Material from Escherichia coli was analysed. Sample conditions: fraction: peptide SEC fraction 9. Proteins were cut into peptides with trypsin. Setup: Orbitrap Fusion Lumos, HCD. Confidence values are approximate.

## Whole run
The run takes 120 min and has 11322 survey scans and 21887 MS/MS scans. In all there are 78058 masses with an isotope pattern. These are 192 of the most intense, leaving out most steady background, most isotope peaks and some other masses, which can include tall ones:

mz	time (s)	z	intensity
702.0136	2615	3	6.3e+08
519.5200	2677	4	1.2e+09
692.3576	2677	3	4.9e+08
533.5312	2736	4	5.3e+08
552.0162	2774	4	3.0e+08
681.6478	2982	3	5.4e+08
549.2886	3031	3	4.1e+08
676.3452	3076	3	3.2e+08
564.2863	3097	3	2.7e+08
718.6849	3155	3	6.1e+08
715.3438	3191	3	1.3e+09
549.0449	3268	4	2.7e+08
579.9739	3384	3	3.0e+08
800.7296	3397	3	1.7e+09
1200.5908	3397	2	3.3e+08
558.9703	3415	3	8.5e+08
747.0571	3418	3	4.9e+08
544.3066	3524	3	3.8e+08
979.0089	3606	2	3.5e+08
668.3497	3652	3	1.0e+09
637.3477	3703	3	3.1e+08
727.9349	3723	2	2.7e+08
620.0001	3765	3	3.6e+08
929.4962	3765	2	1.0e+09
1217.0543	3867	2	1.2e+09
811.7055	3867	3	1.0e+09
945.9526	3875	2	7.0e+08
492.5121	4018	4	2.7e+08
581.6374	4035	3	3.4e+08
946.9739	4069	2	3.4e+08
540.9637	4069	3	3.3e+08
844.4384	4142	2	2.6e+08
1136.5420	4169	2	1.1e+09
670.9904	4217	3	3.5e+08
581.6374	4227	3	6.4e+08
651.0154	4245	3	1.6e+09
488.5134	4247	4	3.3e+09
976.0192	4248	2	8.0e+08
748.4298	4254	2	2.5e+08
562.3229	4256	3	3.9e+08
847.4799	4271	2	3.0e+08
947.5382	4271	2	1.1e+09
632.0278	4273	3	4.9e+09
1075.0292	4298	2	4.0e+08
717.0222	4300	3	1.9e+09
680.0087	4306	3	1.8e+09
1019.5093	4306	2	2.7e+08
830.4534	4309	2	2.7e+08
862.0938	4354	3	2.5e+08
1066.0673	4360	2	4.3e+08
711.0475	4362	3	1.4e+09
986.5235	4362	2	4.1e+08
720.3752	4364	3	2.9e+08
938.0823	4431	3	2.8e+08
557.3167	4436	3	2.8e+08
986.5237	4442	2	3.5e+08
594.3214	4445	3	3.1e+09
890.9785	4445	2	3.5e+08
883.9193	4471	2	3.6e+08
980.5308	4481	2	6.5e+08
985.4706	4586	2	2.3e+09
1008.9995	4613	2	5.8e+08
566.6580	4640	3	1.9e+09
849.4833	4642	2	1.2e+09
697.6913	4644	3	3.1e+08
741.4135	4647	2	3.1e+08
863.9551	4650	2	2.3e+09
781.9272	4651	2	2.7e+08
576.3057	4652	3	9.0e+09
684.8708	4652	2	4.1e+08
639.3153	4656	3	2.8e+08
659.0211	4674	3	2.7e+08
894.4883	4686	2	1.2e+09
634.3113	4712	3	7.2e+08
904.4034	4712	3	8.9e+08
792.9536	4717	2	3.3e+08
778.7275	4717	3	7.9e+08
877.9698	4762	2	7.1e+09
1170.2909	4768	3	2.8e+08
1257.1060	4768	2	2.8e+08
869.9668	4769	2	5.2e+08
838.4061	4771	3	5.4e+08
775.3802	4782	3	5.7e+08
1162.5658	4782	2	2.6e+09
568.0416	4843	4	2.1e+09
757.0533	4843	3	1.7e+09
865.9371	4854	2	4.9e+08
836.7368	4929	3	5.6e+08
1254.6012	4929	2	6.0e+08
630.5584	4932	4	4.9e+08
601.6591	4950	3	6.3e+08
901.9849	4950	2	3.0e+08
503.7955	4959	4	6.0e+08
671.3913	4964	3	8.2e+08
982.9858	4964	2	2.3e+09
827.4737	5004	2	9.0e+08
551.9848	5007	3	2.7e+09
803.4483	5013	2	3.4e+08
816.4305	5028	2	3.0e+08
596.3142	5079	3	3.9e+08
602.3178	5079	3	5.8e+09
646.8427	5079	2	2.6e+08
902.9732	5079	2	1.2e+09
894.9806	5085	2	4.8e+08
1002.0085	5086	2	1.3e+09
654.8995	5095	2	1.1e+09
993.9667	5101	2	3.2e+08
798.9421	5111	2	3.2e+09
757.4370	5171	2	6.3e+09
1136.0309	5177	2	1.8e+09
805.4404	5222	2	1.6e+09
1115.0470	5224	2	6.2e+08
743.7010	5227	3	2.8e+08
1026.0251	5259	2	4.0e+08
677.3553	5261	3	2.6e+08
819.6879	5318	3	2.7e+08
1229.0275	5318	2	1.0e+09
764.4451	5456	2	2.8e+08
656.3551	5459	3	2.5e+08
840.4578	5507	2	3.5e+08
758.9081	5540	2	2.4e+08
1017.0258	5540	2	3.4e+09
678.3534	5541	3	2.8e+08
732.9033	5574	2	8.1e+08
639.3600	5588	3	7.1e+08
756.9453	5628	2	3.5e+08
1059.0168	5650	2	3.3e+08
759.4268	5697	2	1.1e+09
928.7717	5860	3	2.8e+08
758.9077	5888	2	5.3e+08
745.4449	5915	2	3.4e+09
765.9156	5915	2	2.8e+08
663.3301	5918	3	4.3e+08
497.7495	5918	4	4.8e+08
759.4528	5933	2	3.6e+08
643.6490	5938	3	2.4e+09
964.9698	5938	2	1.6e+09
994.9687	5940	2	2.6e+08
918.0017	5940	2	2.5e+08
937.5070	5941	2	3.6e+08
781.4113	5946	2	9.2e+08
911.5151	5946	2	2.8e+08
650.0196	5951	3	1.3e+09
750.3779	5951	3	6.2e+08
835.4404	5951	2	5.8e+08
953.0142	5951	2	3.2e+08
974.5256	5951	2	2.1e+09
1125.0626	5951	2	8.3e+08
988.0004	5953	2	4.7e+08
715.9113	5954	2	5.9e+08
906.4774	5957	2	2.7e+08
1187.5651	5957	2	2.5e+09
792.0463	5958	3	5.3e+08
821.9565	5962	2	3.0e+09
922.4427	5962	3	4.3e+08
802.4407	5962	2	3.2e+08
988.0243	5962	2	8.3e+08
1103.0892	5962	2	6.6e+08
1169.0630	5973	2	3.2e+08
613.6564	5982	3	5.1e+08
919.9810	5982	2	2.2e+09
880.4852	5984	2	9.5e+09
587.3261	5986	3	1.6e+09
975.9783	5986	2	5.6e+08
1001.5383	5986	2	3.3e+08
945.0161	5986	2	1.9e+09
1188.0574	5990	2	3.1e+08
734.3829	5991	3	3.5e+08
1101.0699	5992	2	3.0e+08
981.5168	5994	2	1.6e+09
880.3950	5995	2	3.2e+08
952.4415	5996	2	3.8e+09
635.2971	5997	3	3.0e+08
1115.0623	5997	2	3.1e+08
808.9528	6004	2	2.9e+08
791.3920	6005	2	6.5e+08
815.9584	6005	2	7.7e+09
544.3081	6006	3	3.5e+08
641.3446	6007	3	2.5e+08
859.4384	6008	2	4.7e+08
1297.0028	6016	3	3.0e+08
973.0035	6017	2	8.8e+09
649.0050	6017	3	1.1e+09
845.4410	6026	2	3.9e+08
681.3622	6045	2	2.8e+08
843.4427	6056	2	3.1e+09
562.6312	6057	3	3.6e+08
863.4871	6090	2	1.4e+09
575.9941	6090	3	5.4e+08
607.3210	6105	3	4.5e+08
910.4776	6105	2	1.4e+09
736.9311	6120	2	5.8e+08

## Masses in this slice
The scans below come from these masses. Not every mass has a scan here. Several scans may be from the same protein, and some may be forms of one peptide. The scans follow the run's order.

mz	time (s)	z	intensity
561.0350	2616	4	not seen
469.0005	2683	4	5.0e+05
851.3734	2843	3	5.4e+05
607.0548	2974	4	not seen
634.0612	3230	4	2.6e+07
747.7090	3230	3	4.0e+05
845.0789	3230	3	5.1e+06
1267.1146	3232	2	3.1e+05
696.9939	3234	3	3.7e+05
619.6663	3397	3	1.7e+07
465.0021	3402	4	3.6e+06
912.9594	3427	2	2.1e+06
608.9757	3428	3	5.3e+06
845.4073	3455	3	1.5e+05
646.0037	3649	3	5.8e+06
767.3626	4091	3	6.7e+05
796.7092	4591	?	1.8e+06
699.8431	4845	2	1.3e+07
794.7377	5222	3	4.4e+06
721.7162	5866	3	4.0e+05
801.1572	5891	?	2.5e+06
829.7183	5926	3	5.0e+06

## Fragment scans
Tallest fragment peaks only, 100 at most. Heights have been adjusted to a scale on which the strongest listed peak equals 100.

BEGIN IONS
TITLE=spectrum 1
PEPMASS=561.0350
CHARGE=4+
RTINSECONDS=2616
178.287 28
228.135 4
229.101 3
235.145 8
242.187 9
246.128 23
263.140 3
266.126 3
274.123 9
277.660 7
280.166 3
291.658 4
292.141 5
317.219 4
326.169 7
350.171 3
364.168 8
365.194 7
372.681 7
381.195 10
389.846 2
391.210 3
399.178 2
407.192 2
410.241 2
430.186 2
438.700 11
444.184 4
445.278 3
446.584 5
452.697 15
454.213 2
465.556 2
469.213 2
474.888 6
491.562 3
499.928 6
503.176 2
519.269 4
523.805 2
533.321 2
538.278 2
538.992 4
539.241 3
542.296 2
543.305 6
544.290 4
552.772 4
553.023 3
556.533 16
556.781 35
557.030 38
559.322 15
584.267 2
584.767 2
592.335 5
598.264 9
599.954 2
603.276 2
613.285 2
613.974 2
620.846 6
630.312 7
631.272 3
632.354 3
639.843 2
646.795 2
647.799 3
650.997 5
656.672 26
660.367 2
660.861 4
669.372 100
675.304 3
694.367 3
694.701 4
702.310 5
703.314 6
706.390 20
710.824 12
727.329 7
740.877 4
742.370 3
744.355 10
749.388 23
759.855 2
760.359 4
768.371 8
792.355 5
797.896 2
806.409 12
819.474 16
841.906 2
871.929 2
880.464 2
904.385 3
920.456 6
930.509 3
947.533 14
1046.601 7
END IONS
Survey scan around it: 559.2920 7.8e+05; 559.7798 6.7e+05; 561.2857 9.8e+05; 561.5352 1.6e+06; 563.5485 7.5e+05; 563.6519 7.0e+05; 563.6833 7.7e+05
Interpretation: C[Carbamidomethyl]IKPMNC[Carbamidomethyl]PGHVQIFNQGLK
Match confidence: high
Alternatives: n/a
From: Threonine--tRNA ligase (thrS, Q8XE27)
Explained peaks:
- 317.219: y3
- 445.278: y4
- 559.322: y5
- 280.166: y5 2+
- 706.390: y6
- 819.474: y7
- 410.241: y7 2+
- 947.533: y8
- 1046.601: y9
- 523.805: y9 2+
- 592.335: y10 2+
- 620.846: y11 2+
- 669.372: y12 2+
- 446.584: y12 3+
- 749.388: y13 2+
- 499.928: y13 3+
- 806.409: y14 2+
- 871.929: y15 2+
- 920.456: y16 2+
- 613.974: y16 3+
- 656.672: y17 3+
- 694.367: y18 3+
- 274.123: b2
- 630.312: b5
- 744.355: b6
- 372.681: b6 2+
- 904.385: b7
- 452.697: b7 2+
- 598.264: b10 2+
- 399.178: b10 3+
- 647.799: b11 2+
- 474.888: b12 3+
- 768.371: b13 2+
- 841.906: b14 2+
- 242.187: y2-H2O
- 542.296: y5-NH3
- 930.509: y8-NH3
- 660.861: y12-NH3 2+
- 740.877: y13-NH3 2+
- 797.896: y14-NH3 2+
- 613.285: b5-NH3
- 727.329: b6-NH3
- 364.168: b6-NH3 2+
- 444.184: b7-NH3 2+
- 703.314: b12-NH3 2+
- 759.855: b13-NH3 2+
- 246.128: a2
- 556.533: p-H2O 4+
- 556.781: p-NH3 4+
- 228.135: int VQ
- 229.101: int PM
- 292.141: int PGH
- 365.194: int HVQ
- 391.210: int PGHV
- 503.176: int PMNC[Carbamidomethyl]
- 519.269: int PGHVQ
- 632.354: int PGHVQI
- 557.030: p-NH3 4+ M+1
- 694.701: y18 3+ M+1

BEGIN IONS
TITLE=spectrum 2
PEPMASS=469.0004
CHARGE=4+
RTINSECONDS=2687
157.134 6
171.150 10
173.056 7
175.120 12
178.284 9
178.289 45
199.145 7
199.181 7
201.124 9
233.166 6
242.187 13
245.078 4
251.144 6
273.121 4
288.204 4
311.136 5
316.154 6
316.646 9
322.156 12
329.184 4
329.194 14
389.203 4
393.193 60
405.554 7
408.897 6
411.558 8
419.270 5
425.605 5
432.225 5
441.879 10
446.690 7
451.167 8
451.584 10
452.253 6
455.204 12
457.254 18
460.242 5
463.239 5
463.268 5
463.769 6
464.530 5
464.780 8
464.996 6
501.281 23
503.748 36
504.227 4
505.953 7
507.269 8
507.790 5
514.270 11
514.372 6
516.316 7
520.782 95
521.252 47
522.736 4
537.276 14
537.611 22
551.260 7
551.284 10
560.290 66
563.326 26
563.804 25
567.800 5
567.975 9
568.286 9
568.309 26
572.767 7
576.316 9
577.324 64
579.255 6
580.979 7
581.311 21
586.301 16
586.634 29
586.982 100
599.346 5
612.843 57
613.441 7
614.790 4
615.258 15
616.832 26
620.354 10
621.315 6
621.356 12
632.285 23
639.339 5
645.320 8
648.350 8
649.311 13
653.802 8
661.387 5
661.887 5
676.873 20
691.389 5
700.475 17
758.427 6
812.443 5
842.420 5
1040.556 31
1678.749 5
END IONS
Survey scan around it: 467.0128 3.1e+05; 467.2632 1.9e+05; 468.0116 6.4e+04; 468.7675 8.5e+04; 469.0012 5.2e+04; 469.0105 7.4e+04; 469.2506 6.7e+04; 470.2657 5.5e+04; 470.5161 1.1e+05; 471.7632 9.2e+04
Interpretation: VVEHPHILDIAQQAM[Oxidation]R
Match confidence: high
Alternatives: n/a
From: Peptidase T (pepT, P65804)
Explained peaks:
- 175.120: y1
- 322.156: y2
- 393.193: y3
- 521.252: y4
- 649.311: y5
- 199.145: b2
- 812.443: b7
- 463.268: b8 2+
- 1040.556: b9
- 520.782: b9 2+
- 577.324: b10 2+
- 612.843: b11 2+
- 408.897: b11 3+
- 676.873: b12 2+
- 451.584: b12 3+
- 329.194: y3-CH4SO
- 457.254: y4-CH4SO
- 504.227: y4-NH3
- 632.285: y5-NH3
- 316.646: y5-NH3 2+
- 171.150: a2
- 576.316: int PHILD

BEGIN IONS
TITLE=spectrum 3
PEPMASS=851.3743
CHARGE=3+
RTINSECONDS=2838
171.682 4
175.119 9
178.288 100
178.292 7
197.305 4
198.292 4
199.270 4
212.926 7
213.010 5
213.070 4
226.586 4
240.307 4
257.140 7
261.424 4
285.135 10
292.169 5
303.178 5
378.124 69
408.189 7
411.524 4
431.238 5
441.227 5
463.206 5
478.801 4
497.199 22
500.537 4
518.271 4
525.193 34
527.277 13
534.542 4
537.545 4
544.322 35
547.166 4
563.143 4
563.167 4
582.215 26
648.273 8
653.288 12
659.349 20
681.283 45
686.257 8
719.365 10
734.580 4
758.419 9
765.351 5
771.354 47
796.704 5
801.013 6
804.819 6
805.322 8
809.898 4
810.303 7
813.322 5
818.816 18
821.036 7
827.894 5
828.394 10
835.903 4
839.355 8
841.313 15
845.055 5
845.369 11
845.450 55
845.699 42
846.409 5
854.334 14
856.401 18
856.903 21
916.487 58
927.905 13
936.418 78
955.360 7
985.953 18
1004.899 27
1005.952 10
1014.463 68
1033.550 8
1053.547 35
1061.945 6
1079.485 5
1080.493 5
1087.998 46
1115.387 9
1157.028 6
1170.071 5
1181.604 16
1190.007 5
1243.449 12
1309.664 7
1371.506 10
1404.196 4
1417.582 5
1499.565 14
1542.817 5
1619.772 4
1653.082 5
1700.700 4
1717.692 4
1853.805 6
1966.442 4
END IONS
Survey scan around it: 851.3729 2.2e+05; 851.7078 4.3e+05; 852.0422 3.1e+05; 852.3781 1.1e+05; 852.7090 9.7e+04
Interpretation: C[Pyro-carbamidomethyl]PHFGVC[Carbamidomethyl]GGC[Carbamidomethyl]QQQHASVDLQQR
Match confidence: medium
Alternatives: n/a
From: 23S rRNA (uracil(1939)-C(5))-methyltransferase RlmD (rlmD, Q8XED8), if the peptide is right
Explained peaks:
- 175.119: y1
- 303.178: y2
- 431.238: y3
- 544.322: y4
- 659.349: y5
- 758.419: y6
- 845.450: y7
- 916.487: y8
- 1053.547: y9
- 527.277: y9 2+
- 1181.604: y10
- 1309.664: y11
- 719.365: y12 2+
- 827.894: y14 2+
- 856.401: y15 2+
- 936.418: y16 2+
- 985.953: y17 2+
- 1014.463: y18 2+
- 1087.998: y19 2+
- 771.354: y20 3+
- 378.124: b3
- 525.193: b4
- 582.215: b5
- 681.283: b6
- 841.313: b7
- 955.360: b9
- 1115.387: b10
- 1243.449: b11
- 1371.506: b12
- 686.257: b12 2+
- 1499.565: b13
- 818.816: b14 2+
- 854.334: b15 2+
- 1004.899: b18 2+
- 518.271: y9-H2O 2+
- 1853.805: y16-H2O
- 927.905: y16-NH3 2+
- 1005.952: y18-NH3 2+
- 1079.485: y19-NH3 2+
- 810.303: b14-NH3 2+
- 213.070: a2
- 497.199: a4
- 653.288: a6
- 813.322: a7
- 845.369: p-H2O 3+
- 845.699: p-NH3 3+
- 257.140: int HF-CO
- 285.135: int HF
- 441.227: int HFGV
- 828.394: y14 2+ M+1
- 856.903: y15 2+ M+1

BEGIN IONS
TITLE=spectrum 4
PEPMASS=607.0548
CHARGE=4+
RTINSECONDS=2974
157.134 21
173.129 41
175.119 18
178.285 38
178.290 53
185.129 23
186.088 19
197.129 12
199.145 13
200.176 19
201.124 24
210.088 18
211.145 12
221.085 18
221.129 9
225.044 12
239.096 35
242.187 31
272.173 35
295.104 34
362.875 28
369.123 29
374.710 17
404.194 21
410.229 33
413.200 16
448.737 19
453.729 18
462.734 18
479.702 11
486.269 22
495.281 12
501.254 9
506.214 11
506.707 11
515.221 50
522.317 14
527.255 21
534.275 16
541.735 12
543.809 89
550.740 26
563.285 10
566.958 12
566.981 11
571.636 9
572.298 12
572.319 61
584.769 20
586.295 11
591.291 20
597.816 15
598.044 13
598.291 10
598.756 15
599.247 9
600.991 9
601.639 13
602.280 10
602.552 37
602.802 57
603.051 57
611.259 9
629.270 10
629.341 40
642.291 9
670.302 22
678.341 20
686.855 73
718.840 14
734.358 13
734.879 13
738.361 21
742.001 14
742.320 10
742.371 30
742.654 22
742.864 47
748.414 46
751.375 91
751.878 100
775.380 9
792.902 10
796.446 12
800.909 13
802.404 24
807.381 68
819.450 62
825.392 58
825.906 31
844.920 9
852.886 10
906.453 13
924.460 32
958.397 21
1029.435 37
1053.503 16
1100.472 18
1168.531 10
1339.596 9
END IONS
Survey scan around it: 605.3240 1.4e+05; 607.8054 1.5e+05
Interpretation: VPHGAEFSVEDNGPGIAPEHIPR
Match confidence: high
Alternatives: n/a
From: Phosphate regulon sensor protein PhoR (phoR, P08400)
Explained peaks:
- 175.119: y1
- 272.173: y2
- 522.317: y4
- 748.414: y6
- 374.710: y6 2+
- 819.450: y7
- 410.229: y7 2+
- 495.281: y9 2+
- 543.809: y10 2+
- 362.875: y10 3+
- 572.319: y11 2+
- 629.341: y12 2+
- 686.855: y13 2+
- 751.375: y14 2+
- 501.254: y14 3+
- 800.909: y15 2+
- 534.275: y15 3+
- 563.285: y16 3+
- 197.129: b2
- 591.291: b6
- 738.361: b7
- 825.392: b8
- 413.200: b8 2+
- 924.460: b9
- 462.734: b9 2+
- 1053.503: b10
- 527.255: b10 2+
- 1168.531: b11
- 584.769: b11 2+
- 1339.596: b13
- 670.302: b13 2+
- 678.341: y13-NH3 2+
- 742.371: y14-H2O 2+
- 742.864: y14-NH3 2+
- 807.381: b8-H2O
- 404.194: b8-H2O 2+
- 906.453: b9-H2O
- 453.729: b9-H2O 2+
- 602.552: p-H2O 4+
- 602.802: p-NH3 4+
- 157.134: int IA-CO
- 185.129: int IA
- 211.145: int IP
- 603.051: p-NH3 4+ M+1
- 751.878: y14 2+ M+1

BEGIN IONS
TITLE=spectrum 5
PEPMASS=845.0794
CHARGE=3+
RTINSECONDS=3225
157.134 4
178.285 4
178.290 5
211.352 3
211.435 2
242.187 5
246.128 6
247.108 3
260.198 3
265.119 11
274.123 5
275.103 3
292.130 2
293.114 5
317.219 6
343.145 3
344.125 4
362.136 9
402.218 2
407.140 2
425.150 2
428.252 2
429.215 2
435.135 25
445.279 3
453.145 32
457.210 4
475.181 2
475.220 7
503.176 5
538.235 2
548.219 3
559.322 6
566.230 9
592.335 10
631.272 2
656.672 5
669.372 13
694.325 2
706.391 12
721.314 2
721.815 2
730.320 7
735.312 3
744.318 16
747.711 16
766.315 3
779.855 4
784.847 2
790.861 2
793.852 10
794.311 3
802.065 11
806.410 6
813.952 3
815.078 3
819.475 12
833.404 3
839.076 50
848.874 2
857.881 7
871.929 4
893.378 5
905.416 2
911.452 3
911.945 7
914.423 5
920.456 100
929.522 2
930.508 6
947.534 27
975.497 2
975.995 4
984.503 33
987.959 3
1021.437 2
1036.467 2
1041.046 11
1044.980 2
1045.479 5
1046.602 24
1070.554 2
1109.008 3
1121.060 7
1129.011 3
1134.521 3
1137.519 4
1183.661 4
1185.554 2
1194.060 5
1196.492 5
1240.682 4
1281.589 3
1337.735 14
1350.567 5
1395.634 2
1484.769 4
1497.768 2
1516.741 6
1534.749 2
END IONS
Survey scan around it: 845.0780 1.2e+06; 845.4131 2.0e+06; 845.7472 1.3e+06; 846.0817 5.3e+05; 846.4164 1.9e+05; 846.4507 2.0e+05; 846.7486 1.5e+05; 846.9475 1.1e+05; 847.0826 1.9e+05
Compared with scan 1, the neutral mass is about 292.11 Da heavier. Recurring here: that scan's y7, y8, y9, y10 2+, y12 2+, y14 2+, y15 2+ and y16 2+. Moved by the same mass, divided by the ion's charge: that scan's b2 to 566.230 (b4 here), b6 to 1036.467 (b8 here), b7 to 1196.492 (b9 here), b10 2+ to 744.318 (b12 2+ here), b11 2+ to 793.852 (b13 2+ here).
Interpretation: EYC[Carbamidomethyl]IKPMNC[Carbamidomethyl]PGHVQIFNQGLK
Match confidence: high
Alternatives: n/a
From: Threonine--tRNA ligase (thrS, Q8XE27)
Explained peaks:
- 260.198: y2
- 317.219: y3
- 445.279: y4
- 559.322: y5
- 706.391: y6
- 819.475: y7
- 947.534: y8
- 1046.602: y9
- 1183.661: y10
- 592.335: y10 2+
- 1240.682: y11
- 1337.735: y12
- 669.372: y12 2+
- 1497.768: y13
- 806.410: y14 2+
- 871.929: y15 2+
- 920.456: y16 2+
- 984.503: y17 2+
- 1041.046: y18 2+
- 1121.060: y19 2+
- 747.711: y19 3+
- 802.065: y20 3+
- 293.114: b2
- 453.145: b3
- 566.230: b4
- 694.325: b5
- 1036.467: b8
- 1196.492: b9
- 1350.567: b11
- 744.318: b12 2+
- 793.852: b13 2+
- 857.881: b14 2+
- 914.423: b15 2+
- 987.959: b16 2+
- 1044.980: b17 2+
- 1109.008: b18 2+
- 1137.519: b19 2+
- 1194.060: b20 2+
- 242.187: y2-H2O
- 428.252: y4-NH3
- 930.508: y8-NH3
- 911.945: y16-NH3 2+
- 975.995: y17-NH3 2+
- 275.103: b2-H2O
- 435.135: b3-H2O
- 548.219: b4-H2O
- 735.312: b12-H2O 2+
- 784.847: b13-H2O 2+
- 848.874: b14-H2O 2+
- 905.416: b15-H2O 2+
- 1129.011: b19-NH3 2+
- 1185.554: b20-NH3 2+
- 265.119: a2
- 425.150: a3
- 538.235: a4
- 839.076: p-H2O 3+
- 246.128: int C[Carbamidomethyl]I-CO
- 274.123: int C[Carbamidomethyl]I
- 343.145: int PMN
- 402.218: int C[Carbamidomethyl]IK
- 503.176: int PMNC[Carbamidomethyl]
- 1045.479: b17 2+ M+1

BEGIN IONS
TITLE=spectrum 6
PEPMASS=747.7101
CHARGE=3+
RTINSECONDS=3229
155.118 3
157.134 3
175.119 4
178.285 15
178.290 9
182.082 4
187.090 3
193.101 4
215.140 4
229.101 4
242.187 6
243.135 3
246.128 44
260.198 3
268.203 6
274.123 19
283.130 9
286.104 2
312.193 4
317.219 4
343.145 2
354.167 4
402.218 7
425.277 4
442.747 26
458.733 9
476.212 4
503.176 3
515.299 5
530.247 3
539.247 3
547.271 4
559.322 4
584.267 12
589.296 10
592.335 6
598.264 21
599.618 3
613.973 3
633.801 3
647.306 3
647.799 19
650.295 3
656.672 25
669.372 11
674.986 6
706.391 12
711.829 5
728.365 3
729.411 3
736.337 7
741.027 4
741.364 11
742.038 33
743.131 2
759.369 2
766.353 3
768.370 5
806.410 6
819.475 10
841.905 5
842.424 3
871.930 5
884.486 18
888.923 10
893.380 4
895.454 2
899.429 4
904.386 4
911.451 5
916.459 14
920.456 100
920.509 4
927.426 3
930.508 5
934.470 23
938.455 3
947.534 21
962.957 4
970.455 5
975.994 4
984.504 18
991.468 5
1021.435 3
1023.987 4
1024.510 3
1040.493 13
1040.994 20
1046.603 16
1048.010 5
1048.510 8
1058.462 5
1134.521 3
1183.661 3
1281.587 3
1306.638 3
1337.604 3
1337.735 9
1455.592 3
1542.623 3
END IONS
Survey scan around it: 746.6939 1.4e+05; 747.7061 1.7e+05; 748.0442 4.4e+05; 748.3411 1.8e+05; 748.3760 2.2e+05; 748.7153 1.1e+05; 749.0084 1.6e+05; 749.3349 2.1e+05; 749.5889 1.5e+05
Same neutral mass as scan 1, in a different charge state, but 10 min later. The peaks in common include that scan's y9, y10 2+, y12 2+, y14 2+, y15 2+, y16 2+, y16 3+ and y17 3+.
Interpretation: C[Carbamidomethyl]IKPMNC[Carbamidomethyl]PGHVQIFNQGLK
Match confidence: high
Alternatives: n/a
From: Threonine--tRNA ligase (thrS, Q8XE27)
Explained peaks:
- 260.198: y2
- 317.219: y3
- 559.322: y5
- 706.391: y6
- 819.475: y7
- 947.534: y8
- 1046.603: y9
- 1183.661: y10
- 592.335: y10 2+
- 1337.735: y12
- 669.372: y12 2+
- 806.410: y14 2+
- 871.930: y15 2+
- 920.456: y16 2+
- 613.973: y16 3+
- 984.504: y17 2+
- 656.672: y17 3+
- 274.123: b2
- 402.218: b3
- 904.386: b7
- 1058.462: b9
- 598.264: b10 2+
- 647.799: b11 2+
- 711.829: b12 2+
- 768.370: b13 2+
- 841.905: b14 2+
- 962.957: b16 2+
- 991.468: b17 2+
- 1048.010: b18 2+
- 242.187: y2-H2O
- 930.508: y8-NH3
- 975.994: y17-NH3 2+
- 193.101: b3-NH3 2+
- 759.369: b13-H2O 2+
- 246.128: a2
- 742.038: p-NH3 3+
- 229.101: int PM
- 343.145: int PMN
- 503.176: int PMNC[Carbamidomethyl]
- 1048.510: b18 2+ M+1

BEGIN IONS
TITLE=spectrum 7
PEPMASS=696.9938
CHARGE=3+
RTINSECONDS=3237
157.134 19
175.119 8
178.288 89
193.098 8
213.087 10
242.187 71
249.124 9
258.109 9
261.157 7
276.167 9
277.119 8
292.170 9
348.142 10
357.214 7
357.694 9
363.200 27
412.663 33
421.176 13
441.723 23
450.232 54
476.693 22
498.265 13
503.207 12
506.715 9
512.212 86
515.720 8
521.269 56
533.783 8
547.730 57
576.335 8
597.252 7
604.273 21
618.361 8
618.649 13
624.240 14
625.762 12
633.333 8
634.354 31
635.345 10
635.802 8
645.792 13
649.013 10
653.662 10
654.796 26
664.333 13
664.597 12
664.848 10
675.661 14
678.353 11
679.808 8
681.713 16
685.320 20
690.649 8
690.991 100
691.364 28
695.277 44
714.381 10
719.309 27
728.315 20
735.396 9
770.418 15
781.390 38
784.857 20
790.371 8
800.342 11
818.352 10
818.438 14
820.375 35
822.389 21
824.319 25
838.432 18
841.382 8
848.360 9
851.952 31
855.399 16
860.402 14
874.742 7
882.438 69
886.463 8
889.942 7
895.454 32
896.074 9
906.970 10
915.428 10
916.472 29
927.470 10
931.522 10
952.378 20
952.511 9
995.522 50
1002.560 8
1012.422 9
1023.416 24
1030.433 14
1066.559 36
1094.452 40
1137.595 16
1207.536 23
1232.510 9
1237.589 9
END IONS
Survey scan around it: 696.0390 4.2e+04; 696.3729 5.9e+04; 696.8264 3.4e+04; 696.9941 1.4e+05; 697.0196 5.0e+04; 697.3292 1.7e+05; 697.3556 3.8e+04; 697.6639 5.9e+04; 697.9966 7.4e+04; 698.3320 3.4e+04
Interpretation: HQDGDAAEQAALTM[Oxidation]IASSTR
Match confidence: high
Alternatives: n/a
From: Galactonate operon transcriptional repressor (dgoR, P31460)
Explained peaks:
- 175.119: y1
- 276.167: y2
- 363.200: y3
- 450.232: y4
- 521.269: y5
- 634.354: y6
- 781.390: y7
- 882.438: y8
- 441.723: y8 2+
- 995.522: y9
- 498.265: y9 2+
- 1066.559: y10
- 533.783: y10 2+
- 1137.595: y11
- 633.333: y12 2+
- 624.240: b6
- 695.277: b7
- 348.142: b7 2+
- 824.319: b8
- 412.663: b8 2+
- 952.378: b9
- 476.693: b9 2+
- 1023.416: b10
- 512.212: b10 2+
- 1094.452: b11
- 547.730: b11 2+
- 1207.536: b12
- 604.273: b12 2+
- 654.796: b13 2+
- 728.315: b14 2+
- 784.857: b15 2+
- 820.375: b16 2+
- 818.438: y8-CH4SO
- 931.522: y9-CH4SO
- 1002.560: y10-CH4SO
- 503.207: b10-H2O 2+
- 645.792: b13-H2O 2+
- 719.309: b14-H2O 2+
- 675.661: p-CH4SO 3+
- 690.991: p-H2O 3+
- 258.109: int EQ
- 357.214: int AALT

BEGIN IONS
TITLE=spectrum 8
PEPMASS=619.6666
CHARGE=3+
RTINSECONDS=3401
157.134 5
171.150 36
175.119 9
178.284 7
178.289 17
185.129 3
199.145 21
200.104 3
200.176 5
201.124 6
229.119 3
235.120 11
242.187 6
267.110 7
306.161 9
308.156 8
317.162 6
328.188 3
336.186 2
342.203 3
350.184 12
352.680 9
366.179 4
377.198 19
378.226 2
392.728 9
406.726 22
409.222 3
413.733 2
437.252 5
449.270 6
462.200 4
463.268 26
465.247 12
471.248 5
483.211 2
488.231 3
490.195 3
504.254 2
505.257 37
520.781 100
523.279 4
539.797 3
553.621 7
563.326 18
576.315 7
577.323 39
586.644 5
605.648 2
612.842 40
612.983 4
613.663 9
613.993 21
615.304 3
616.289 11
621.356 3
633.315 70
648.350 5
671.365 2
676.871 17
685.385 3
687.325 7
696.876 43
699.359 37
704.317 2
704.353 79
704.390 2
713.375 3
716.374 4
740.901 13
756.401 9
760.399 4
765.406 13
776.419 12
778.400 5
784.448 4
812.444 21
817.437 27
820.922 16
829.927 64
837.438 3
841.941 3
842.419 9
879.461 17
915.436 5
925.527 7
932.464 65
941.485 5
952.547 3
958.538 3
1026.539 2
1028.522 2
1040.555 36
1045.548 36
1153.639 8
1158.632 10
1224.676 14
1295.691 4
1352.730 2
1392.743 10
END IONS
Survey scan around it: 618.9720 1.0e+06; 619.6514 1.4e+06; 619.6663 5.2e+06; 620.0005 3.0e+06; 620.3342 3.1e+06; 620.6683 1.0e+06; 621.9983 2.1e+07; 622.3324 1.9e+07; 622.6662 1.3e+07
Relative to scan 2, the neutral mass is about 15.99 Da lighter. The peaks in common include scan 2's b7, b8 2+, b9, b9 2+, b10 2+, b11 2+, b12 2+ and y1. Moved by the same mass: scan 2's y2 to 306.161, y3 to 377.198, y4 to 505.257, y5 to 633.315.
Interpretation: VVEHPHILDIAQQAMR
Match confidence: high
Alternatives: n/a
From: Peptidase T (pepT, P65804)
Explained peaks:
- 175.119: y1
- 306.161: y2
- 377.198: y3
- 505.257: y4
- 633.315: y5
- 317.162: y5 2+
- 704.353: y6
- 352.680: y6 2+
- 817.437: y7
- 409.222: y7 2+
- 932.464: y8
- 1045.548: y9
- 523.279: y9 2+
- 1158.632: y10
- 1295.691: y11
- 648.350: y11 2+
- 1392.743: y12
- 696.876: y12 2+
- 765.406: y13 2+
- 829.927: y14 2+
- 553.621: y14 3+
- 879.461: y15 2+
- 586.644: y15 3+
- 199.145: b2
- 328.188: b3
- 465.247: b4
- 699.359: b6
- 350.184: b6 2+
- 812.444: b7
- 406.726: b7 2+
- 925.527: b8
- 463.268: b8 2+
- 1040.555: b9
- 520.781: b9 2+
- 1153.639: b10
- 577.323: b10 2+
- 1224.676: b11
- 612.842: b11 2+
- 1352.730: b12
- 676.871: b12 2+
- 740.901: b13 2+
- 776.419: b14 2+
- 841.941: b15 2+
- 488.231: y4-NH3
- 616.289: y5-NH3
- 687.325: y6-NH3
- 915.436: y8-NH3
- 1028.522: y9-NH3
- 756.401: y13-H2O 2+
- 820.922: y14-H2O 2+
- 171.150: a2
- 437.252: a4
- 671.365: a6
- 784.448: a7
- 613.663: p-H2O 3+
- 613.993: p-NH3 3+
- 157.134: int IA-CO
- 185.129: int IA
- 200.104: int AQ
- 201.124: int VE-CO
- 229.119: int VE
- 235.120: int HP
- 267.110: int EH
- 342.203: int ILD
- 366.179: int VEH
- 576.315: int PHILD

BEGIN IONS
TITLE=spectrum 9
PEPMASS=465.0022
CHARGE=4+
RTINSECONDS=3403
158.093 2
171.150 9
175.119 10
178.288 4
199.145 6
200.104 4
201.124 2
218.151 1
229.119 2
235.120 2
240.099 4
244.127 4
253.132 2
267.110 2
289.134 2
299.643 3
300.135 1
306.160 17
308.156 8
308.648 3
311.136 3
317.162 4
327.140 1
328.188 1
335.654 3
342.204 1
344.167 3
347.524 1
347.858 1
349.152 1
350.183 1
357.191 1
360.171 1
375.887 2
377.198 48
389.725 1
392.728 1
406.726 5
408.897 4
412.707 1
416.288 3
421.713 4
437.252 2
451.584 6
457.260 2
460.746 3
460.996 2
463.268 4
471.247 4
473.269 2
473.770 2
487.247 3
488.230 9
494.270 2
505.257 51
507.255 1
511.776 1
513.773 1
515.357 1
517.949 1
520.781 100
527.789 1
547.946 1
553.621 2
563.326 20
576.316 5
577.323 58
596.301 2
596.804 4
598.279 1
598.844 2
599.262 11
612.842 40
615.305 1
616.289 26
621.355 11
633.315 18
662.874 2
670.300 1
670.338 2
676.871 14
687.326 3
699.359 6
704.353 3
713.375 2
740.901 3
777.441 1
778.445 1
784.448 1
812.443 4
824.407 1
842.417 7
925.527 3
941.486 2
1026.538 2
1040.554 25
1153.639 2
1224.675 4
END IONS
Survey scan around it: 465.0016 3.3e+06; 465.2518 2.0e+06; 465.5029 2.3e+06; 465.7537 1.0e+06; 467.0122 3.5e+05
The same neutral mass as scan 8, in a different charge state and at about the same time. Shared peaks include that scan's y1, y2, y3, y4, y5, y5 2+, y6 and y14 3+.
Interpretation: VVEHPHILDIAQQAMR
Match confidence: high
Alternatives: n/a
From: Peptidase T (pepT, P65804)
Explained peaks:
- 175.119: y1
- 306.160: y2
- 377.198: y3
- 505.257: y4
- 253.132: y4 2+
- 633.315: y5
- 317.162: y5 2+
- 704.353: y6
- 553.621: y14 3+
- 199.145: b2
- 328.188: b3
- 699.359: b6
- 350.183: b6 2+
- 812.443: b7
- 406.726: b7 2+
- 925.527: b8
- 463.268: b8 2+
- 1040.554: b9
- 520.781: b9 2+
- 347.524: b9 3+
- 1153.639: b10
- 577.323: b10 2+
- 1224.675: b11
- 612.842: b11 2+
- 408.897: b11 3+
- 676.871: b12 2+
- 451.584: b12 3+
- 740.901: b13 2+
- 494.270: b13 3+
- 517.949: b14 3+
- 158.093: y1-NH3
- 289.134: y2-NH3
- 360.171: y3-NH3
- 487.247: y4-H2O
- 488.230: y4-NH3
- 616.289: y5-NH3
- 308.648: y5-NH3 2+
- 687.326: y6-NH3
- 344.167: y6-NH3 2+
- 511.776: b9-H2O 2+
- 171.150: a2
- 784.448: a7
- 460.746: p-NH3 4+
- 200.104: int AQ
- 201.124: int VE-CO
- 229.119: int VE
- 235.120: int HP
- 267.110: int EH
- 342.204: int ILD
- 576.316: int PHILD
- 347.858: b9 3+ M+1
- 460.996: p-NH3 4+ M+1

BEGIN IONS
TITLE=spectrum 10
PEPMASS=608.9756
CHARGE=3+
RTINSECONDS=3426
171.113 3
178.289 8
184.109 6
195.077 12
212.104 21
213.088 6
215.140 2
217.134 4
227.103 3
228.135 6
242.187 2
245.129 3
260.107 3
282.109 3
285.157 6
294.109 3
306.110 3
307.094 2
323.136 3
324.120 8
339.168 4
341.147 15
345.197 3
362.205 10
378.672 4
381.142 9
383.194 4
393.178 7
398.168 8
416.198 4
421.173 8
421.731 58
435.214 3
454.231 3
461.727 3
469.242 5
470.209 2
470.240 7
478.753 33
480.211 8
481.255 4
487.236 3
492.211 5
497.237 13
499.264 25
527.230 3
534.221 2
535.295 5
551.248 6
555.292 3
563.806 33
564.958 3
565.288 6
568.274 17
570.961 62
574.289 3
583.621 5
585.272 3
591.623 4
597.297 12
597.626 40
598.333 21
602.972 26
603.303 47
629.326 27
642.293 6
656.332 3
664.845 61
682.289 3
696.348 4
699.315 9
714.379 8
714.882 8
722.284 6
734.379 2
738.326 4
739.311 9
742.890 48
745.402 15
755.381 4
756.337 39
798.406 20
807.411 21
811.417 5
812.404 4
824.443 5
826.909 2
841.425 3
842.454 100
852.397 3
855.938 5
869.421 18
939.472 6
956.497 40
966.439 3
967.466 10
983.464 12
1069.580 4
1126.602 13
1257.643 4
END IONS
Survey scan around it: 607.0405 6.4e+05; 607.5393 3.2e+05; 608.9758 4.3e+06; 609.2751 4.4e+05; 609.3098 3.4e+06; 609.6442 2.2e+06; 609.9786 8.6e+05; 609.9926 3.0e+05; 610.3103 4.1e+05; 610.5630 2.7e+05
Interpretation: NPEGVAMGINPFVHGSAK
Match confidence: high
Alternatives: n/a
From: Sulfate adenylyltransferase subunit 2 (cysD, Q8X7X4)
Explained peaks:
- 362.205: y4
- 499.264: y5
- 598.333: y6
- 745.402: y7
- 842.454: y8
- 421.731: y8 2+
- 956.497: y9
- 478.753: y9 2+
- 1069.580: y10
- 535.295: y10 2+
- 1126.602: y11
- 563.806: y11 2+
- 1257.643: y12
- 629.326: y12 2+
- 664.845: y13 2+
- 714.379: y14 2+
- 742.890: y15 2+
- 807.411: y16 2+
- 855.938: y17 2+
- 570.961: y17 3+
- 212.104: b2
- 341.147: b3
- 398.168: b4
- 497.237: b5
- 568.274: b6
- 699.315: b7
- 756.337: b8
- 869.421: b9
- 983.464: b10
- 481.255: y5-H2O
- 824.443: y8-H2O
- 939.472: y9-NH3
- 470.240: y9-NH3 2+
- 555.292: y11-NH3 2+
- 656.332: y13-NH3 2+
- 734.379: y15-NH3 2+
- 798.406: y16-H2O 2+
- 195.077: b2-NH3
- 323.136: b3-H2O
- 324.120: b3-NH3
- 381.142: b4-NH3
- 480.211: b5-NH3
- 551.248: b6-NH3
- 682.289: b7-NH3
- 738.326: b8-H2O
- 739.311: b8-NH3
- 852.397: b9-NH3
- 966.439: b10-NH3
- 184.109: a2
- 469.242: a5
- 841.425: a9
- 602.972: p-H2O 3+
- 603.303: p-NH3 3+
- 171.113: int VA
- 217.134: int PF-CO
- 227.103: int PE
- 228.135: int IN
- 245.129: int PF
- 260.107: int AMG
- 285.157: int GIN
- 383.194: int PEGV
- 416.198: int MGIN
- 454.231: int PEGVA
- 585.272: int PEGVAM
- 714.882: y14 2+ M+1

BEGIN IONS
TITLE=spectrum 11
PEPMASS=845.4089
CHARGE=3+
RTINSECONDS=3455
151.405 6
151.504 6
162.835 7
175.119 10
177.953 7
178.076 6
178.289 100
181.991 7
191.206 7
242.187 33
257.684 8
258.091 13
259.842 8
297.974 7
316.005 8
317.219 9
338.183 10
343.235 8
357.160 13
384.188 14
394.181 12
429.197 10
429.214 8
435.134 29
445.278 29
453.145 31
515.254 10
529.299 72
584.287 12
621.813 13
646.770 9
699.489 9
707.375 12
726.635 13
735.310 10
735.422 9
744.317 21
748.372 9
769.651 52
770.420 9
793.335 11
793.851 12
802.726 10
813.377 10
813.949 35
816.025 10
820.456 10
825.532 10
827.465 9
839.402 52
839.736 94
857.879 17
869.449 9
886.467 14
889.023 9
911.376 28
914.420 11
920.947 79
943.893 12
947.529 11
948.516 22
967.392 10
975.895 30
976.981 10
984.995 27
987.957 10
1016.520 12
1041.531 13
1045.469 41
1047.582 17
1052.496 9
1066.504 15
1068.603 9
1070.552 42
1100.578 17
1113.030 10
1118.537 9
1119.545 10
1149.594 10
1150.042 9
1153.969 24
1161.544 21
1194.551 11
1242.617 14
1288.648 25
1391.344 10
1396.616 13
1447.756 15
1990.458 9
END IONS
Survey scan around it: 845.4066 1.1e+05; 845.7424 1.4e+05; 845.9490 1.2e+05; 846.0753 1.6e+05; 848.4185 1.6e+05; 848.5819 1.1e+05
Against scan 5, this peptide measures about 0.99 Da heavier. Shared peaks include scan 5's b3, b12 2+, b13 2+, b14 2+, b15 2+, b16 2+, y3 and y4. Moved by the same mass, divided by the ion's charge: scan 5's b17 2+ to 1045.469, b20 2+ to 1194.551, y6 to 707.375, y7 to 820.456, y8 to 948.516.
Interpretation: EYC[Carbamidomethyl]IKPMNC[Carbamidomethyl]PGHVQIFN[Deamidated]QGLK
Match confidence: high
Alternatives: n/a
From: Threonine--tRNA ligase (thrS, Q8XE27)
Explained peaks:
- 317.219: y3
- 445.278: y4
- 707.375: y6
- 820.456: y7
- 948.516: y8
- 1047.582: y9
- 920.947: y16 2+
- 984.995: y17 2+
- 1041.531: y18 2+
- 453.145: b3
- 744.317: b12 2+
- 793.851: b13 2+
- 857.879: b14 2+
- 914.420: b15 2+
- 987.957: b16 2+
- 1045.469: b17 2+
- 1194.551: b20 2+
- 242.187: y2-H2O
- 1113.030: y19-NH3 2+
- 435.134: b3-H2O
- 735.310: b12-H2O 2+
- 839.402: p-H2O 3+
- 839.736: p-NH3 3+

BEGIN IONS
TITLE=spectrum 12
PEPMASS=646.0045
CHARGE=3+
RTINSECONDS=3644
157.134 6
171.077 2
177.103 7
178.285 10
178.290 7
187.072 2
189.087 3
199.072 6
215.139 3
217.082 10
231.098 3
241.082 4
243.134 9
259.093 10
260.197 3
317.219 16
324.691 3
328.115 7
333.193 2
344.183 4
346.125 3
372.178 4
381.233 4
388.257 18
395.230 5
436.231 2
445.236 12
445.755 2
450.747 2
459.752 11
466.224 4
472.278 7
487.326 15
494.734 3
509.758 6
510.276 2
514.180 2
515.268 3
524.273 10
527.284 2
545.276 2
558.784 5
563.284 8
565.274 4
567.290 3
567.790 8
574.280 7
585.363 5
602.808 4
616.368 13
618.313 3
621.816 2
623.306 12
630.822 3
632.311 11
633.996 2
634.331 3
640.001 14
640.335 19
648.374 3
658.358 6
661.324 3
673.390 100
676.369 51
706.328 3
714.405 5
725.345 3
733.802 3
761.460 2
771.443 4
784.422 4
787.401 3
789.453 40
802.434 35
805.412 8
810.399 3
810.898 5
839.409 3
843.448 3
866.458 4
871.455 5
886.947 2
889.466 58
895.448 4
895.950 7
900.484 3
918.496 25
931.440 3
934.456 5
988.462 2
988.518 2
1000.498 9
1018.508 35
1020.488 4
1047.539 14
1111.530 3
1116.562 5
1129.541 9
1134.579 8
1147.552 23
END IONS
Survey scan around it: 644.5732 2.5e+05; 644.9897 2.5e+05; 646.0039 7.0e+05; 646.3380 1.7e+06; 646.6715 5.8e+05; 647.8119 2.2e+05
Interpretation: GFKTEIIEESEGEVAGIK
Match confidence: high
Alternatives: n/a
From: Peptide chain release factor 2 (prfB, P66024)
Explained peaks:
- 260.197: y2
- 317.219: y3
- 388.257: y4
- 487.326: y5
- 616.368: y6
- 673.390: y7
- 802.434: y8
- 889.466: y9
- 445.236: y9 2+
- 1018.508: y10
- 509.758: y10 2+
- 1147.552: y11
- 574.280: y11 2+
- 630.822: y12 2+
- 866.458: y16 2+
- 333.193: b3
- 563.284: b5
- 676.369: b6
- 789.453: b7
- 395.230: b7 2+
- 918.496: b8
- 459.752: b8 2+
- 1047.539: b9
- 524.273: b9 2+
- 1134.579: b10
- 567.790: b10 2+
- 632.311: b11 2+
- 725.345: b13 2+
- 810.399: b15 2+
- 895.448: b17 2+
- 784.422: y8-H2O
- 871.455: y9-H2O
- 436.231: y9-H2O 2+
- 1000.498: y10-H2O
- 1129.541: y11-H2O
- 565.274: y11-H2O 2+
- 621.816: y12-H2O 2+
- 545.276: b5-H2O
- 658.358: b6-H2O
- 771.443: b7-H2O
- 900.484: b8-H2O
- 450.747: b8-H2O 2+
- 515.268: b9-H2O 2+
- 1116.562: b10-H2O
- 558.784: b10-H2O 2+
- 623.306: b11-H2O 2+
- 177.103: a2
- 648.374: a6
- 761.460: a7
- 640.001: p-H2O 3+
- 187.072: int EG
- 189.087: int ES-CO
- 199.072: int ES-H2O
- 215.139: int EI-CO
- 217.082: int ES
- 231.098: int TE
- 241.082: int EE-H2O
- 243.134: int EI
- 259.093: int EE
- 328.115: int EES-H2O
- 344.183: int TEI
- 346.125: int EES
- 372.178: int IEE
- 472.278: int KTEI
- 640.335: p-H2O 3+ M+1
- 810.898: b15 2+ M+1
- 895.950: b17 2+ M+1

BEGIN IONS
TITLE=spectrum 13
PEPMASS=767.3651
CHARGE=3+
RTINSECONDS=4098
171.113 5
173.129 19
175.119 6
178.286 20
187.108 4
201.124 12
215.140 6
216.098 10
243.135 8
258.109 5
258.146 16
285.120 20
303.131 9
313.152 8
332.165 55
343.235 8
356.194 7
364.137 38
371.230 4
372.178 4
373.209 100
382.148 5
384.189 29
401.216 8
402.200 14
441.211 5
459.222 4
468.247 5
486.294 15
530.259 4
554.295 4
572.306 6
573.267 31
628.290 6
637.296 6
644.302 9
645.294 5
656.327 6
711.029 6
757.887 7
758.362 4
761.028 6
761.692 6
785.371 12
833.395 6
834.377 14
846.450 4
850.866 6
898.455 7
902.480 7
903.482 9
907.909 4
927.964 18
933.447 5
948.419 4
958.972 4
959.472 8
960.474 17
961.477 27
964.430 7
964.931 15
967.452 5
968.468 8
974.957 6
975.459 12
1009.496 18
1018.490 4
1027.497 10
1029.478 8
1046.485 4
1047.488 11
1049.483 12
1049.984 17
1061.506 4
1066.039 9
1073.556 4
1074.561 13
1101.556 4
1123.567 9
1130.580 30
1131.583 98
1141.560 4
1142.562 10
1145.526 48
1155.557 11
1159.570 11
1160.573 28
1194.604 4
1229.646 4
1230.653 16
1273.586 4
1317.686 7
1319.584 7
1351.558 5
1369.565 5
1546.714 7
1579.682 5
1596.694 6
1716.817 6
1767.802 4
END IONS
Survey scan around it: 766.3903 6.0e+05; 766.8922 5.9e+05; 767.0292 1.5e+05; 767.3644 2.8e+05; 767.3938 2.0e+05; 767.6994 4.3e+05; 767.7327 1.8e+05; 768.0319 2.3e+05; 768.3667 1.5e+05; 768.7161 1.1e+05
Interpretation: LEEVNAELEQPDVW[Trp->Kynurenin]NEPER
Match confidence: fairly high
Alternatives: n/a
From: Peptide chain release factor 2 (prfB, P66024)
Explained peaks:
- 175.119: y1
- 401.216: y3
- 530.259: y4
- 644.302: y5
- 834.377: y6
- 933.447: y7
- 1145.526: y9
- 573.267: y9 2+
- 1273.586: y10
- 637.296: y10 2+
- 758.362: y12 2+
- 1029.478: y17 2+
- 243.135: b2
- 372.178: b3
- 656.327: b6
- 785.371: b7
- 898.455: b8
- 1027.497: b9
- 1155.557: b10
- 384.189: y3-NH3
- 628.290: y10-H2O 2+
- 1009.496: b9-H2O
- 215.140: a2
- 761.692: p-NH3 3+
- 468.247: int LEQP

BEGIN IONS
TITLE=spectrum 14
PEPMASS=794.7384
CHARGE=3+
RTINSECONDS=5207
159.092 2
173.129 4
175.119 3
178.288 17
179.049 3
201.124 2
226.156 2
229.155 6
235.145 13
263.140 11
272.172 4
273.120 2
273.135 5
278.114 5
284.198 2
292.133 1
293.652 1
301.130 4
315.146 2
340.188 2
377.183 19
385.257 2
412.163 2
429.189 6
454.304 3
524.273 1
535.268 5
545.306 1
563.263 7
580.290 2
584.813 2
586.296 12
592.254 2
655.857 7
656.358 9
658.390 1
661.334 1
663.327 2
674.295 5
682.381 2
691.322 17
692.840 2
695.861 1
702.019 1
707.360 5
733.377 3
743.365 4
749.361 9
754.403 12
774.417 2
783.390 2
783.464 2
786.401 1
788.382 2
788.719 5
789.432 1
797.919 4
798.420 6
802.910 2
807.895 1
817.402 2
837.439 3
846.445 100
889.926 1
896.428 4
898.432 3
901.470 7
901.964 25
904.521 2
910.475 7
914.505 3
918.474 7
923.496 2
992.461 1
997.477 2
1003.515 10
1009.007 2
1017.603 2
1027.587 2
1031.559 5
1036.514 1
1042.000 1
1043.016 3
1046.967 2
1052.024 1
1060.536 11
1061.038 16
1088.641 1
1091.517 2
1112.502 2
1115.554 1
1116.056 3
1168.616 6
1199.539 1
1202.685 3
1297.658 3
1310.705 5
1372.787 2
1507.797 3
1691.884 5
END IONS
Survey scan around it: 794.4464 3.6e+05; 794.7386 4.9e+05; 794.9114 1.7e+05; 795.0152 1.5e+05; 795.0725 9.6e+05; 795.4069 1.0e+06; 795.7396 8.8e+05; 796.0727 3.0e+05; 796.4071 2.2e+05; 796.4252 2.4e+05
Interpretation: YVNWQPSPLEHIEMLEQLR
Match confidence: high
Alternatives: n/a
From: 3-deoxy-manno-octulosonate cytidylyltransferase (kdsB, P04951)
Explained peaks:
- 175.119: y1
- 545.306: y4
- 658.390: y5
- 789.432: y6
- 918.474: y7
- 1031.559: y8
- 1168.616: y9
- 584.813: y9 2+
- 1297.658: y10
- 1507.797: y12
- 754.403: y12 2+
- 797.919: y13 2+
- 1691.884: y14
- 846.445: y14 2+
- 910.475: y15 2+
- 1003.515: y16 2+
- 1060.536: y17 2+
- 707.360: y17 3+
- 263.140: b2
- 377.183: b3
- 563.263: b4
- 691.322: b5
- 788.382: b6
- 837.439: y14-H2O 2+
- 901.470: y15-H2O 2+
- 901.964: y15-NH3 2+
- 1052.024: y17-NH3 2+
- 674.295: b5-NH3
- 235.145: a2
- 535.268: a4
- 663.327: a5
- 273.135: int NW-CO
- 301.130: int NW
- 315.146: int WQ
- 340.188: int PLE
- 429.189: int NWQ
- 524.273: int PSPLE
- 661.334: int PSPLEH
- 159.092: W immonium
- 798.420: y13 2+ M+1
- 1061.038: y17 2+ M+1

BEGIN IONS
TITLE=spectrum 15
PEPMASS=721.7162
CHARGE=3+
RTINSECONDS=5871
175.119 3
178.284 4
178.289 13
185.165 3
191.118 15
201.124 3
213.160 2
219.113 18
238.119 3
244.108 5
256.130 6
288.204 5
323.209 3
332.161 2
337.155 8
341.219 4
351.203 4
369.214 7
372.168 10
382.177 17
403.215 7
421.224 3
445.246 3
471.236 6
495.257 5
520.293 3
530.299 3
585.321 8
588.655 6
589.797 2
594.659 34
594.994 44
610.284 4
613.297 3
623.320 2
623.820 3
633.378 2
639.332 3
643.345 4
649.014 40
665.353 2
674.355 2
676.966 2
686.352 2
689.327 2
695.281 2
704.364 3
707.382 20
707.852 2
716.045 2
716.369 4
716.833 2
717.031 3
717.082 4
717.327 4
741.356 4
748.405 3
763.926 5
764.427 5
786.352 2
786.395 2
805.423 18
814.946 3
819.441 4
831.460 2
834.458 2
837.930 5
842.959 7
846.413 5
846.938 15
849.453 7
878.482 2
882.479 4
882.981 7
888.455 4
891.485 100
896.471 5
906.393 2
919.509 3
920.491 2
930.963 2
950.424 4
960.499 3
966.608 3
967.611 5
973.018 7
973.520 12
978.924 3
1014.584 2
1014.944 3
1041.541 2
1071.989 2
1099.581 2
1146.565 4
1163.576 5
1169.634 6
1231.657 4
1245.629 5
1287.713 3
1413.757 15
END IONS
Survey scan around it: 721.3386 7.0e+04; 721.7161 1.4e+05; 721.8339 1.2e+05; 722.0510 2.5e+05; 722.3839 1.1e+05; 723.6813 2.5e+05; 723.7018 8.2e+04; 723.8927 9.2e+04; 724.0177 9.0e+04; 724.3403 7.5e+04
Interpretation: AFYPGTLPFPLLHVDTGW[Trp->Kynurenin]K
Match confidence: medium
Alternatives: n/a
From: Sulfate adenylyltransferase subunit 2 (cysD, Q8X7X4), if the peptide is right
Explained peaks:
- 495.257: y4
- 610.284: y5
- 846.413: y7
- 1169.634: y10
- 585.321: y10 2+
- 1413.757: y12
- 707.382: y12 2+
- 763.926: y13 2+
- 842.959: y15 2+
- 891.485: y16 2+
- 594.659: y16 3+
- 973.018: y17 2+
- 649.014: y17 3+
- 219.113: b2
- 382.177: b3
- 882.479: y16-H2O 2+
- 191.118: a2
- 716.045: p-NH3 3+
- 238.119: int PGT-H2O
- 256.130: int PGT
- 369.214: int PGTL
- 594.994: y16 3+ M+1
- 764.427: y13 2+ M+1
- 882.981: y16-H2O 2+ M+1
- 973.520: y17 2+ M+1

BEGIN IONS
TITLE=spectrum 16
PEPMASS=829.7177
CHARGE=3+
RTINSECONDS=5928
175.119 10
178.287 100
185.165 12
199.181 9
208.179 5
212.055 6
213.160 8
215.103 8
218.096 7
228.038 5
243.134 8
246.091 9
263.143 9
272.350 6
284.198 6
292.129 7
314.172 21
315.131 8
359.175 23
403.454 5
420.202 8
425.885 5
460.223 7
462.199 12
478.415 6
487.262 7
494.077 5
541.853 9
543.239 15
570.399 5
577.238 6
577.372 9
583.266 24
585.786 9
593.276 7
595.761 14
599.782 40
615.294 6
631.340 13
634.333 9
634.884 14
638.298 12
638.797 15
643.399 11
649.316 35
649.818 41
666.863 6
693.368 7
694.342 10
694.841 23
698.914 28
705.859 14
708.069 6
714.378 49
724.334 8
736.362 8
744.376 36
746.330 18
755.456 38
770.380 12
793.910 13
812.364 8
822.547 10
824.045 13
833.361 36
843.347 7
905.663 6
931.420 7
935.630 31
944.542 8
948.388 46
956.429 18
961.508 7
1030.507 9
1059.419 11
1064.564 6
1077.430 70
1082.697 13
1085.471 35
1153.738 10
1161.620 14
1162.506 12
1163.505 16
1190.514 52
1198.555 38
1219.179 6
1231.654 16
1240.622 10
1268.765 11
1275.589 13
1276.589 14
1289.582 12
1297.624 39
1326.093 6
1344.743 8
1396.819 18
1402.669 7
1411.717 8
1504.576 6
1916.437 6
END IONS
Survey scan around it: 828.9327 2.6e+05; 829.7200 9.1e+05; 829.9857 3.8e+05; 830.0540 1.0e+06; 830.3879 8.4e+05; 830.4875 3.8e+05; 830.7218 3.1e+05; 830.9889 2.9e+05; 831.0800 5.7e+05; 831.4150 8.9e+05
Interpretation: GLHPDC[Carbamidomethyl]YIELVIEDSYYNMR
Match confidence: high
Alternatives: n/a
From: Peptidase T (pepT, P65804)
Explained peaks:
- 175.119: y1
- 420.202: y3
- 583.266: y4
- 746.330: y5
- 833.361: y6
- 948.388: y7
- 1077.430: y8
- 1190.514: y9
- 595.761: y9 2+
- 1289.582: y10
- 1402.669: y11
- 843.347: b7
- 956.429: b8
- 1085.471: b9
- 543.239: b9 2+
- 1198.555: b10
- 599.782: b10 2+
- 1297.624: b11
- 649.316: b11 2+
- 705.859: b12 2+
- 770.380: b13 2+
- 1059.419: y8-H2O
- 824.045: p-NH3 3+
- 649.818: b11 2+ M+1

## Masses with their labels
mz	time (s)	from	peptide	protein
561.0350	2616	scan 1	C[Carbamidomethyl]IKPMNC[Carbamidomethyl]PGHVQIFNQGLK	thrS
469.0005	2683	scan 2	VVEHPHILDIAQQAM[Oxidation]R	pepT
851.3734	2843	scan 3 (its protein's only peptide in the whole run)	C[Pyro-carbamidomethyl]PHFGVC[Carbamidomethyl]GGC[Carbamidomethyl]QQQHASVDLQQR (uncertain)	rlmD, if the peptide is right (rests on one peptide)
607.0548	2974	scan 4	VPHGAEFSVEDNGPGIAPEHIPR	phoR
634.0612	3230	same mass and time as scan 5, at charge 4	EYC[Carbamidomethyl]IKPMNC[Carbamidomethyl]PGHVQIFNQGLK	thrS
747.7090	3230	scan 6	C[Carbamidomethyl]IKPMNC[Carbamidomethyl]PGHVQIFNQGLK	thrS
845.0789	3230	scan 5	EYC[Carbamidomethyl]IKPMNC[Carbamidomethyl]PGHVQIFNQGLK	thrS
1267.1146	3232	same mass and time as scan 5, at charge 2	EYC[Carbamidomethyl]IKPMNC[Carbamidomethyl]PGHVQIFNQGLK	thrS
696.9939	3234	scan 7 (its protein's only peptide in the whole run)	HQDGDAAEQAALTM[Oxidation]IASSTR	dgoR (rests on one peptide)
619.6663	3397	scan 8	VVEHPHILDIAQQAMR	pepT
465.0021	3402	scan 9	VVEHPHILDIAQQAMR	pepT
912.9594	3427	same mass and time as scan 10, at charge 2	NPEGVAMGINPFVHGSAK	cysD
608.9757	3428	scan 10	NPEGVAMGINPFVHGSAK	cysD
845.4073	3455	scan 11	EYC[Carbamidomethyl]IKPMNC[Carbamidomethyl]PGHVQIFN[Deamidated]QGLK	thrS
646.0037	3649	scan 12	GFKTEIIEESEGEVAGIK	prfB
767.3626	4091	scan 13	LEEVNAELEQPDVW[Trp->Kynurenin]NEPER	prfB
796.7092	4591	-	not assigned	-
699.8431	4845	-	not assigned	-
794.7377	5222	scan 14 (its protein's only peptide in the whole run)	YVNWQPSPLEHIEMLEQLR	kdsB (rests on one peptide)
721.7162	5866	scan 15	AFYPGTLPFPLLHVDTGW[Trp->Kynurenin]K (uncertain)	cysD, if the peptide is right
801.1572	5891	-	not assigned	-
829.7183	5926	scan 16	GLHPDC[Carbamidomethyl]YIELVIEDSYYNMR	pepT

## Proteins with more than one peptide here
- Scans 1, 5, 6 and 11: 2 peptides of Threonine--tRNA ligase (thrS, Q8XE27). These scans cover residues 326-346 of its 642 residues.
- Scans 2, 8, 9 and 16: 2 peptides of Peptidase T (pepT, P65804). These scans cover residues 304-323 and 326-341 of its 408 residues.
- Scans 12 and 13: 2 peptides of Peptide chain release factor 2 (prfB, P66024). These scans cover residues 34-52 and 160-177 of its 365 residues.